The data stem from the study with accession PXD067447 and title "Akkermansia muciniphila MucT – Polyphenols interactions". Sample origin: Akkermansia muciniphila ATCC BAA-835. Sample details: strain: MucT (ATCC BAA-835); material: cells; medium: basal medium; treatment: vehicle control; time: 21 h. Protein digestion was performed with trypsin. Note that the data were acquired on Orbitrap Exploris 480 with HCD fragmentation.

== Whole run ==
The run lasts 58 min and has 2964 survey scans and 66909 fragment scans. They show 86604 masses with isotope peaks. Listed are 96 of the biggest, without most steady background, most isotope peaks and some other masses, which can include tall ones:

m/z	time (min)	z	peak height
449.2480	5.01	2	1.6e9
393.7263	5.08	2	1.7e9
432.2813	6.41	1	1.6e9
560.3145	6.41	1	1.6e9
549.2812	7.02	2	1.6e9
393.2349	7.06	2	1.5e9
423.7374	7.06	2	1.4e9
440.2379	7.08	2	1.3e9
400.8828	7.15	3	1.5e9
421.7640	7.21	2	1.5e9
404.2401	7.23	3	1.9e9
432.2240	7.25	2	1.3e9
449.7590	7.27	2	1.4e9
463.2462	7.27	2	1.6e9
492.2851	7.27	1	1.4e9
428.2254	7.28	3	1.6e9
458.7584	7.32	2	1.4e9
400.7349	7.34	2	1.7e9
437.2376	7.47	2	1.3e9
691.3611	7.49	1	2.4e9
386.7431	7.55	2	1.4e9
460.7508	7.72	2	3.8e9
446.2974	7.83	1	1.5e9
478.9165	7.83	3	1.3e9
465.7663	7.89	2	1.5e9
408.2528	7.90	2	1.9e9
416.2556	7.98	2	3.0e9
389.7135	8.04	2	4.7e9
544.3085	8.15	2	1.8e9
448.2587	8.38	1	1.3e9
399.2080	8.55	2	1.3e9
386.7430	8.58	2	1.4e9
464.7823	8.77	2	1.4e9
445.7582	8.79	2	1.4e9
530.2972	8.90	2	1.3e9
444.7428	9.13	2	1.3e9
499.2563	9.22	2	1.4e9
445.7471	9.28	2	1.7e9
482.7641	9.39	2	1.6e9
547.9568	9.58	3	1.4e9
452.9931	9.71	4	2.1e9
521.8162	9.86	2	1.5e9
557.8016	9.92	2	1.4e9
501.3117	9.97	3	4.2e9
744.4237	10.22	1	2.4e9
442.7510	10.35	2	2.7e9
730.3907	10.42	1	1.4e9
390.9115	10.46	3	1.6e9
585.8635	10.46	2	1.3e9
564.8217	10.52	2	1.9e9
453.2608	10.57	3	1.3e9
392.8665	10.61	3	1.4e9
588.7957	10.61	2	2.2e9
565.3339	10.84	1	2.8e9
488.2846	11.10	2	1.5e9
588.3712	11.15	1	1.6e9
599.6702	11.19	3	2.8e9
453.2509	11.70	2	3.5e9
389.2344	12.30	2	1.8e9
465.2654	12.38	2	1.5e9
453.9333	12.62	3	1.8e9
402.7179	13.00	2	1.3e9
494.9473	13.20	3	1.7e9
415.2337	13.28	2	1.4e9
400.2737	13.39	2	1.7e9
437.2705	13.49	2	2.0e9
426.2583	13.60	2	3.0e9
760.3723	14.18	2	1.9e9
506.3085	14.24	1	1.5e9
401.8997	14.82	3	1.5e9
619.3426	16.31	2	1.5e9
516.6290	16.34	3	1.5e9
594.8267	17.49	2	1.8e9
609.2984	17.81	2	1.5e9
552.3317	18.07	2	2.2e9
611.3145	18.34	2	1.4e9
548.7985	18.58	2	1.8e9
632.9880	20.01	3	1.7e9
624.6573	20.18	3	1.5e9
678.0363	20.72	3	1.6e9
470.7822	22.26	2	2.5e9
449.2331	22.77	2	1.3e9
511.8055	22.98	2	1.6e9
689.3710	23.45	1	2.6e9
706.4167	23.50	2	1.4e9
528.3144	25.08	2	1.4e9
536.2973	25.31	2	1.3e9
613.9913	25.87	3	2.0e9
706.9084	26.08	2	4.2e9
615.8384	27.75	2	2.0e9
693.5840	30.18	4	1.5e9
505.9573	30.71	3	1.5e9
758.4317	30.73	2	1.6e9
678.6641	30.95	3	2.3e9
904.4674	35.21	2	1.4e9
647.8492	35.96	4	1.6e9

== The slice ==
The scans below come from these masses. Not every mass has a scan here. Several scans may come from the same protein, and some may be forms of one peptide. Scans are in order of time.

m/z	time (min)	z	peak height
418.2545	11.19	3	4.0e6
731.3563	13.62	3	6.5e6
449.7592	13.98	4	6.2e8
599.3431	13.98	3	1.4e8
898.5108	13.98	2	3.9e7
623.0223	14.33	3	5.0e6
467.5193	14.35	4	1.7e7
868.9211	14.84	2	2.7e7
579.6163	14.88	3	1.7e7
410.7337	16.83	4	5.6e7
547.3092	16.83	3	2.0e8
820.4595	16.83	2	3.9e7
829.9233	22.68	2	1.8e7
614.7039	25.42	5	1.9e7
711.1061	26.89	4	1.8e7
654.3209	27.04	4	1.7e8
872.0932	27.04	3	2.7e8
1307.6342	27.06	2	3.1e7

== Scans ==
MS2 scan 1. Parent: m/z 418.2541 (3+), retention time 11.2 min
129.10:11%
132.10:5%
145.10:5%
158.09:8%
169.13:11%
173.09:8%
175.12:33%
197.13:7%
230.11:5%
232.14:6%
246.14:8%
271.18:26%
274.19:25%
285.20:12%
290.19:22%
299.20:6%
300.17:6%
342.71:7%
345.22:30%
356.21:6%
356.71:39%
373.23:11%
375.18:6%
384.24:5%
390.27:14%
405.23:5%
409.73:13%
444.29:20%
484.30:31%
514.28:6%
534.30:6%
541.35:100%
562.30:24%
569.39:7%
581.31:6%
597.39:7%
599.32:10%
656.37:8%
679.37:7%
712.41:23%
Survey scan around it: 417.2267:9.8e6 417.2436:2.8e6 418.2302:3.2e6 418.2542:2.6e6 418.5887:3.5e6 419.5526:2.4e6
Proposed sequence: ARAGKIDPVIGR
Estimated confidence: very high
Source protein: Chaperone protein ClpB (clpB, B2UQD4)
Assignments: 158.09 [y_1-NH3], 169.13 [internal PV-CO], 175.12 [y_1], 197.13 [internal PV], 232.14 [y_2], 271.18 [y_5++], 290.19 [b_6-H2O++], 299.20 [b_6++], 345.22 [y_3], 356.21 [b_4], 356.71 [b_7++], 405.23 [b_8++], 444.29 [y_4], 484.30 [b_5], 541.35 [y_5], 569.39 [a_6], 597.39 [b_6], 656.37 [y_6], 712.41 [b_7]

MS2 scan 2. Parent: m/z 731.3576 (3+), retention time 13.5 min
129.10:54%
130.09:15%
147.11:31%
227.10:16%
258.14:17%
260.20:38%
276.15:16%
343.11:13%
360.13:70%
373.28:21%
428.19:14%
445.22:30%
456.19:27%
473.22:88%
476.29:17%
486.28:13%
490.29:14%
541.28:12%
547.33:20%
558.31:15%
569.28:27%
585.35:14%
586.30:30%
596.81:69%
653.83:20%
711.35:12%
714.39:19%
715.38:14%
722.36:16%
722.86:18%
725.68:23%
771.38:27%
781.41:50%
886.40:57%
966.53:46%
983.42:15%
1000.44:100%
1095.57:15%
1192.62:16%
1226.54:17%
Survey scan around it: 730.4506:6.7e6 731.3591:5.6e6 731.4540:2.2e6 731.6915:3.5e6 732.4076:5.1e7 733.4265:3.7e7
Proposed sequence: GNQRVTDDNPEGKYQTLEK
Estimated confidence: very high
Source protein: Chaperone protein ClpB (clpB, B2UQD4)
Assignments: 129.10 [y_1-H2O], 130.09 [y_1-NH3], 147.11 [y_1], 227.10 [internal PE], 258.14 [y_2-H2O], 276.15 [y_2], 490.29 [y_4], 596.81 [y_10++], 653.83 [y_11++], 711.35 [y_12++], 725.68 [precursor-NH3+++], 771.38 [b_7], 781.41 [y_6], 886.40 [b_8], 966.53 [y_8], 983.42 [b_9-NH3], 1000.44 [b_9], 1095.57 [y_9], 1192.62 [y_10], 1226.54 [b_11]

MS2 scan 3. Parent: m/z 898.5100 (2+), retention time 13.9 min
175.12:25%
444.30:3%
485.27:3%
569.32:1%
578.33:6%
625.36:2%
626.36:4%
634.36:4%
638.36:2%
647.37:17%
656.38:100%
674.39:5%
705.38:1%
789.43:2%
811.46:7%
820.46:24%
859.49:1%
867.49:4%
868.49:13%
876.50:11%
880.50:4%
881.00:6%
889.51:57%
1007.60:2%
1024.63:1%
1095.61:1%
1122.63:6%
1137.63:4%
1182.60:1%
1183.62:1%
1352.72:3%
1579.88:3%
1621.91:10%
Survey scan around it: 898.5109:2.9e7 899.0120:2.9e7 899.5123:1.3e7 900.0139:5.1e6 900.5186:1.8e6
Proposed sequence: AGKIDPVIGRDTEIRR
Estimated confidence: high
Source protein: Chaperone protein ClpB (clpB, B2UQD4)
Assignments: 175.12 [y_1], 444.30 [y_3], 485.27 [b_5], 638.36 [internal PVIGRD], 647.37 [y_11-H2O++], 656.38 [y_11++], 674.39 [y_5], 705.38 [y_12-NH3++], 789.43 [y_6], 811.46 [b_15++], 889.51 [precursor-H2O++], 1007.60 [b_10], 1122.63 [b_11], 1352.72 [b_13], 1621.91 [b_15]

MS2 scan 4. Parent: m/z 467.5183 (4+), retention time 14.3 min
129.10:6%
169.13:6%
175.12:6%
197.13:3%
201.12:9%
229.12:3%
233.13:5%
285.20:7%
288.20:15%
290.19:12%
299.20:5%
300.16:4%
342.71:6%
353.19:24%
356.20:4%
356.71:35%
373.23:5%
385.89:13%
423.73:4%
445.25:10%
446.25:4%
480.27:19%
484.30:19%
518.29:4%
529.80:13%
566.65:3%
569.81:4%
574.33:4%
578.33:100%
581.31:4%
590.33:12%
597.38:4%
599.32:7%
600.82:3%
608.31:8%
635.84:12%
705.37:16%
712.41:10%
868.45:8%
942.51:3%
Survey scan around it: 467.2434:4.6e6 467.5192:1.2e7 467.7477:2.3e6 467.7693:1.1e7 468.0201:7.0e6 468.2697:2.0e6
Relative to scan 1, this peptide measures about 614.30 Da heavier. Shared peaks include that scan's b_4, b_5, b_6, b_6++, b_7, b_7++ and y_1. Shifted by that mass, divided by the ion's charge: scan 1's y_5++ to 578.33 (y_10++ here).
Proposed sequence: ARAGKIDPVIGRDTEIR
Estimated confidence: very high
Source protein: Chaperone protein ClpB (clpB, B2UQD4)
Assignments: 169.13 [internal PV-CO], 175.12 [y_1], 197.13 [internal PV], 201.12 [internal ID-CO], 229.12 [internal ID], 288.20 [y_2], 290.19 [b_6-H2O++], 299.20 [b_6++], 356.20 [b_4], 356.71 [b_7++], 385.89 [y_10+++], 423.73 [y_7++], 480.27 [y_8++], 484.30 [b_5], 518.29 [y_4], 529.80 [y_9++], 569.81 [y_10-NH3++], 578.33 [y_10++], 597.38 [b_6], 635.84 [y_11++], 712.41 [b_7]

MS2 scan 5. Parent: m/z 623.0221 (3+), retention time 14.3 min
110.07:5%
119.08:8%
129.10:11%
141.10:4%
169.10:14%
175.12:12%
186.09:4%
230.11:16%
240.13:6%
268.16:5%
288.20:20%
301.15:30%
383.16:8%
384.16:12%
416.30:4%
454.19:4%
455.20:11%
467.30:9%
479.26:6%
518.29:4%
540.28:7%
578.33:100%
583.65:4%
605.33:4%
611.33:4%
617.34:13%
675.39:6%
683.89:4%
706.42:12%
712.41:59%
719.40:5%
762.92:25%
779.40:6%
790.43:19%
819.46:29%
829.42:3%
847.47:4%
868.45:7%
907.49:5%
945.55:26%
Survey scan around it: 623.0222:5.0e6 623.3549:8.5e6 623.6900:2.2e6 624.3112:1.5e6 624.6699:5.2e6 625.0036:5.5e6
Same neutral mass as scan 4, at another charge and at about the same time. Shared peaks include that scan's b_7, y_1, y_2, y_4 and y_10++.
Proposed sequence: ARAGKIDPVIGRDTEIR
Estimated confidence: high
Source protein: Chaperone protein ClpB (clpB, B2UQD4)
Assignments: 175.12 [y_1], 288.20 [y_2], 518.29 [y_4], 578.33 [y_10++], 617.34 [precursor-NH3+++], 675.39 [b_13++], 712.41 [b_7], 790.43 [b_15++], 829.42 [y_7-NH3]
Apparently also in the isolation window: KAPAVPAAPAAPAN [z=2] - 301.15 [y_3], 467.30 [b_5], 540.28 [y_6], 706.42 [b_8], 779.40 [y_9], 945.55 [b_11]

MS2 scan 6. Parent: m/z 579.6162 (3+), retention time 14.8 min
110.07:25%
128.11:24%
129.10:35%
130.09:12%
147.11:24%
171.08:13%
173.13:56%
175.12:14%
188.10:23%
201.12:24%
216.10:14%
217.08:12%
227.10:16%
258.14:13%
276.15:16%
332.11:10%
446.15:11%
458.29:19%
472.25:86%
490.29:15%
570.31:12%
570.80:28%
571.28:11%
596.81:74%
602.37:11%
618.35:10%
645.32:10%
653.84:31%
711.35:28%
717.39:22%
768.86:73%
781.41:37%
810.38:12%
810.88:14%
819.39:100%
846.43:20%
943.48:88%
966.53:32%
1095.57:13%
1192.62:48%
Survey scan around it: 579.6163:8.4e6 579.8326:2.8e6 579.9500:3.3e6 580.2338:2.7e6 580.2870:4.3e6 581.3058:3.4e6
Relative to scan 2, this peptide measures about 455.22 Da lighter. The peaks in common include scan 2's y_4, y_6, y_8, y_9, y_10, y_10++, y_11++ and y_12++.
Proposed sequence: VTDDNPEGKYQTLEK
Estimated confidence: very high
Source protein: Chaperone protein ClpB (clpB, B2UQD4)
Assignments: 129.10 [y_1-H2O], 130.09 [y_1-NH3], 147.11 [y_1], 173.13 [a_2], 201.12 [b_2], 217.08 [internal TD], 227.10 [internal PE], 258.14 [y_2-H2O], 276.15 [y_2], 332.11 [internal TDD], 446.15 [internal TDDN], 490.29 [y_4], 596.81 [y_10++], 618.35 [y_5], 645.32 [y_11-NH3++], 653.84 [y_11++], 711.35 [y_12++], 768.86 [y_13++], 781.41 [y_6], 810.38 [y_14-H2O++], 810.88 [y_14-NH3++], 819.39 [y_14++], 966.53 [y_8], 1095.57 [y_9], 1192.62 [y_10]

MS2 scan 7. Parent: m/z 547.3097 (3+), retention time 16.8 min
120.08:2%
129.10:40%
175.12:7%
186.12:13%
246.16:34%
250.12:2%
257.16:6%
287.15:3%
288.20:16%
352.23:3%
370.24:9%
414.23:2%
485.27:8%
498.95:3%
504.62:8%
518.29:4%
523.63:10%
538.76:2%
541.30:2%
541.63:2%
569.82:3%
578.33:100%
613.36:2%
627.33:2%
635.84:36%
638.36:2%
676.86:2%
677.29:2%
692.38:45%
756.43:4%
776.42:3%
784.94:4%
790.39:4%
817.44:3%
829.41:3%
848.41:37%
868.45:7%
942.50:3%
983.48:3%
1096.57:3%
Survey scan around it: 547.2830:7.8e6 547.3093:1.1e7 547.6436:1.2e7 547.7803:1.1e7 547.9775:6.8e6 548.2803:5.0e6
Against scan 3, the neutral mass is about 156.10 Da lighter. The peaks in common include that scan's b_5 and y_1. Moved by the same mass, divided by the ion's charge: scan 3's y_3 to 288.20 (y_2 here), y_5 to 518.29 (y_4 here), y_11++ to 578.33 (y_10++ here).
Proposed sequence: AGKIDPVIGRDTEIR
Estimated confidence: very high
Source protein: Chaperone protein ClpB (clpB, B2UQD4)
Assignments: 120.08 [b_3-H2O++], 175.12 [y_1], 186.12 [internal GK], 257.16 [b_3], 288.20 [y_2], 352.23 [b_4-H2O], 370.24 [b_4], 414.23 [internal GKID], 485.27 [b_5], 504.62 [y_13+++], 518.29 [y_4], 523.63 [y_14+++], 541.30 [precursor-H2O+++], 541.63 [precursor-NH3+++], 569.82 [y_10-NH3++], 578.33 [y_10++], 627.33 [y_11-NH3++], 635.84 [y_11++], 638.36 [internal PVIGRD], 676.86 [b_13++], 692.38 [y_12++], 756.43 [y_13++], 776.42 [y_14-NH3++], 784.94 [y_14++], 829.41 [y_7-NH3], 942.50 [y_8-NH3]

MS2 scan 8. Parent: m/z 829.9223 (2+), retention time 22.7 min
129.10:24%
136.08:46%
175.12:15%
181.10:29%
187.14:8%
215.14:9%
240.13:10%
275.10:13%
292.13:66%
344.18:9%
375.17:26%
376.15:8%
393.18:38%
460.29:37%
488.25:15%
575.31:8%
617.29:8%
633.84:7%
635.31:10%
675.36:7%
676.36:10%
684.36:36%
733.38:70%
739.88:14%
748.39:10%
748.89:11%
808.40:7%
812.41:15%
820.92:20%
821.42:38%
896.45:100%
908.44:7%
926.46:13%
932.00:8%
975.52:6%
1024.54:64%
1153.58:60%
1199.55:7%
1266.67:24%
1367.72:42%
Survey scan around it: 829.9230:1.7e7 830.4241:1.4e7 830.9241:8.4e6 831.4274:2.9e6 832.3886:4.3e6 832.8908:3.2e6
Proposed sequence: YQTLEKYGTDLTAR
Estimated confidence: very high
Source protein: Chaperone protein ClpB (clpB, B2UQD4)
Assignments: 136.08 [imm. Y], 175.12 [y_1], 187.14 [internal TL-CO], 215.14 [internal TL], 275.10 [b_2-NH3], 292.13 [b_2], 344.18 [internal TLE], 375.17 [b_3-H2O], 376.15 [b_3-NH3], 393.18 [b_3], 460.29 [y_4], 488.25 [b_4-H2O], 575.31 [y_5], 617.29 [b_5-H2O], 633.84 [y_11++], 635.31 [b_5], 675.36 [y_12-H2O++], 676.36 [y_6], 684.36 [y_12++], 733.38 [y_7], 739.88 [y_13-NH3++], 748.39 [y_13++], 748.89 [y_13++ M+1], 820.92 [precursor-H2O++], 821.42 [precursor-H2O++ M+1], 896.45 [y_8], 908.44 [b_7-H2O], 926.46 [b_7], 1024.54 [y_9], 1153.58 [y_10], 1199.55 [b_10], 1266.67 [y_11], 1367.72 [y_12]

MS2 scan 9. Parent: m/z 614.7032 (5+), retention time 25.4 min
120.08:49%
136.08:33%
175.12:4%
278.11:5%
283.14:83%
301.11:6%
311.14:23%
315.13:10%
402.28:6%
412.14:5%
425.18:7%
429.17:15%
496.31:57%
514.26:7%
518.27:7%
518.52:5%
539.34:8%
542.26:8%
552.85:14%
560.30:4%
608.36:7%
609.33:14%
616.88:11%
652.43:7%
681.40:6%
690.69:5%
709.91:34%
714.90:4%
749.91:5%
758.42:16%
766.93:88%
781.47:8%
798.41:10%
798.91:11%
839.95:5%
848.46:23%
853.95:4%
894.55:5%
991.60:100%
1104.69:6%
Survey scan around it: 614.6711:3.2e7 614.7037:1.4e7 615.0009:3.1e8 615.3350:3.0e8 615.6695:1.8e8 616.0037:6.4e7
Proposed sequence: GNQRVTDDNPEGKYQTLEKYGTDLTAR
Estimated confidence: low
Source protein: Chaperone protein ClpB (clpB, B2UQD4), if the peptide is right
Assignments: 136.08 [imm. Y], 175.12 [y_1], 690.69 [y_18+++]
Apparently also in the isolation window: FYNGEQIPLELHKVR [z=3] - 311.14 [b_2], 402.28 [y_3], 425.18 [b_3], 539.34 [y_4], 652.43 [y_5], 781.47 [y_6], 894.55 [y_7], 991.60 [y_8], 1104.69 [y_9]

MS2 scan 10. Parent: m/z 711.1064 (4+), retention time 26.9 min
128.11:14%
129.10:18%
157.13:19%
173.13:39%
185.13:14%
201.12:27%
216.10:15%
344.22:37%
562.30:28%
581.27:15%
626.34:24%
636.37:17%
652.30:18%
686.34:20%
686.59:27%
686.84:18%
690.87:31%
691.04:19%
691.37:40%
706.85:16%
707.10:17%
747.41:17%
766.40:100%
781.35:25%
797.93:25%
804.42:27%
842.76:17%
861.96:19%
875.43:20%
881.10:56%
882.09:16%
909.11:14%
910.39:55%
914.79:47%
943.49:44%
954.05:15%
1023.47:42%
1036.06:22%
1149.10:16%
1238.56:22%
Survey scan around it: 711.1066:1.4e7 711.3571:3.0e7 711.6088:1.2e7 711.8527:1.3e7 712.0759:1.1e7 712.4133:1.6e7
Proposed sequence: VTDDNPEGKYQTLEKYGTDLTARAR
Estimated confidence: very high
Source protein: Chaperone protein ClpB (clpB, B2UQD4)
Assignments: 173.13 [a_2], 201.12 [b_2], 344.22 [y_6++], 562.30 [y_10++], 626.34 [y_11++], 686.34 [y_24++++], 686.59 [y_24++++ M+1], 686.84 [y_24++++ M+2], 690.87 [y_12++], 691.04 [y_18+++], 691.37 [y_18+++ M+1], 706.85 [precursor-NH3++++], 707.10 [precursor-NH3++++ M+1], 747.41 [y_13++], 766.40 [y_20+++], 797.93 [y_14++], 804.42 [y_21+++], 842.76 [y_22+++], 861.96 [y_15++], 881.10 [y_23+++], 914.79 [y_24+++], 943.49 [y_16++], 1036.06 [y_18++], 1149.10 [y_20++]

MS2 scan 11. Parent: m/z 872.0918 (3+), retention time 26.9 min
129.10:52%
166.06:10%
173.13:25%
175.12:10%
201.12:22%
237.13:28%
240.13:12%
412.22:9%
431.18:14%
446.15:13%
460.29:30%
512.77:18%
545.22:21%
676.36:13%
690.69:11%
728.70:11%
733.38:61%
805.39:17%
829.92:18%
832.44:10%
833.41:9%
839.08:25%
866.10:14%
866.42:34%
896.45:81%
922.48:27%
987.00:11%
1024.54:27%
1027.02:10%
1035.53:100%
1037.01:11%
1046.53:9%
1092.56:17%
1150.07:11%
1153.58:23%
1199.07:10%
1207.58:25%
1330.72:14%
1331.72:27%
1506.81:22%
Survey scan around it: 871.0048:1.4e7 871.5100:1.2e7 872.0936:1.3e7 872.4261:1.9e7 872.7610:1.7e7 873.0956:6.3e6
Against scan 10, this peptide measures about 227.14 Da lighter. Shared peaks include scan 10's b_2. Shifted by that mass, divided by the ion's charge: that scan's y_11++ to 512.77 (y_9++ here), y_16++ to 829.92 (y_14++ here), y_18++ to 922.48 (y_16++ here), y_20++ to 1035.53 (y_18++ here), y_23+++ to 805.39 (y_21+++ here).
Proposed sequence: VTDDNPEGKYQTLEKYGTDLTAR
Estimated confidence: very high
Source protein: Chaperone protein ClpB (clpB, B2UQD4)
Assignments: 173.13 [a_2], 175.12 [y_1], 201.12 [b_2], 412.22 [internal PEGK], 431.18 [b_4], 446.15 [internal TDDN], 460.29 [y_4], 512.77 [y_9++], 545.22 [b_5], 676.36 [y_6], 733.38 [y_7], 805.39 [y_21+++], 829.92 [y_14++], 839.08 [y_22+++], 866.10 [precursor-H2O+++], 866.42 [precursor-NH3+++], 896.45 [y_8], 922.48 [y_16++], 987.00 [y_17++], 1024.54 [y_9], 1027.02 [y_18-NH3++], 1035.53 [y_18++], 1092.56 [y_19++], 1150.07 [y_20++], 1153.58 [y_10], 1199.07 [y_21-NH3++], 1207.58 [y_21++]

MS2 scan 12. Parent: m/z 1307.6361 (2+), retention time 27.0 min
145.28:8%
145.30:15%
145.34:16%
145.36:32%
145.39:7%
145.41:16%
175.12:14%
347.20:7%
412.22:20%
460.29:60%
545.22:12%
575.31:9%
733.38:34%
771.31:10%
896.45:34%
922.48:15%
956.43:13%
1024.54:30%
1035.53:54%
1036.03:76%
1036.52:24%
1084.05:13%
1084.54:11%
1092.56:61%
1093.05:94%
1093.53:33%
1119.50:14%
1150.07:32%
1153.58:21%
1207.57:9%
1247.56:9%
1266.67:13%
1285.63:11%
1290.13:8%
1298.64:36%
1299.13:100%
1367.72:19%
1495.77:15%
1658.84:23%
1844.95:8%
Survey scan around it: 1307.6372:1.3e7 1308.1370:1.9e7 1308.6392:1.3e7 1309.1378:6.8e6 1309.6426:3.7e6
Same neutral mass as scan 11, in a different charge state and at about the same time. Recurring here: that scan's y_8, y_9, y_10, y_16++, y_18++, y_19++, y_20++ and y_21++.
Proposed sequence: VTDDNPEGKYQTLEKYGTDLTAR
Estimated confidence: very high
Source protein: Chaperone protein ClpB (clpB, B2UQD4)
Assignments: 175.12 [y_1], 347.20 [y_3], 412.22 [internal PEGK], 460.29 [y_4], 545.22 [b_5], 575.31 [y_5], 733.38 [y_7], 771.31 [b_7], 896.45 [y_8], 922.48 [y_16++], 956.43 [b_9], 1024.54 [y_9], 1035.53 [y_18++], 1036.03 [y_18++ M+1], 1084.05 [y_19-NH3++], 1092.56 [y_19++], 1119.50 [b_10], 1150.07 [y_20++], 1153.58 [y_10], 1207.57 [y_21++], 1247.56 [b_11], 1266.67 [y_11], 1298.64 [precursor-H2O++], 1299.13 [precursor-NH3++], 1367.72 [y_12], 1495.77 [y_13], 1658.84 [y_14]

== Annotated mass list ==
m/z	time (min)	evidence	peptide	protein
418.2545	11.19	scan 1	ARAGKIDPVIGR	clpB
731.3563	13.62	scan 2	GNQRVTDDNPEGKYQTLEK	clpB
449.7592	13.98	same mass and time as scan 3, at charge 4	AGKIDPVIGRDTEIRR	clpB
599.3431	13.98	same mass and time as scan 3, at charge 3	AGKIDPVIGRDTEIRR	clpB
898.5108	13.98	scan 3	AGKIDPVIGRDTEIRR	clpB
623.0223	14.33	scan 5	ARAGKIDPVIGRDTEIR	clpB
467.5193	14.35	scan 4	ARAGKIDPVIGRDTEIR	clpB
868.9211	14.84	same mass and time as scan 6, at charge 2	VTDDNPEGKYQTLEK	clpB
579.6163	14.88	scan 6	VTDDNPEGKYQTLEK	clpB
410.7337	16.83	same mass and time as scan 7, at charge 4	AGKIDPVIGRDTEIR	clpB
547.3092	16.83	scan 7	AGKIDPVIGRDTEIR	clpB
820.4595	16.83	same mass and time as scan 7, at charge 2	AGKIDPVIGRDTEIR	clpB
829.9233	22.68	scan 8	YQTLEKYGTDLTAR	clpB
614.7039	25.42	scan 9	GNQRVTDDNPEGKYQTLEKYGTDLTAR (uncertain)	clpB, if the peptide is right
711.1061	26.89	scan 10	VTDDNPEGKYQTLEKYGTDLTARAR	clpB
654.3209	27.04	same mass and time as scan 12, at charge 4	VTDDNPEGKYQTLEKYGTDLTAR	clpB
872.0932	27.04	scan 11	VTDDNPEGKYQTLEKYGTDLTAR	clpB
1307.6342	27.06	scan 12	VTDDNPEGKYQTLEKYGTDLTAR	clpB

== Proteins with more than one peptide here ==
- Scans 1, 2, 3, 4, 5, 6, 7, 8, 10, 11 and 12: 9 peptides of Chaperone protein ClpB (clpB, B2UQD4). These scans cover residues 144-188 of its 860 residues. Scan 9 may belong here too.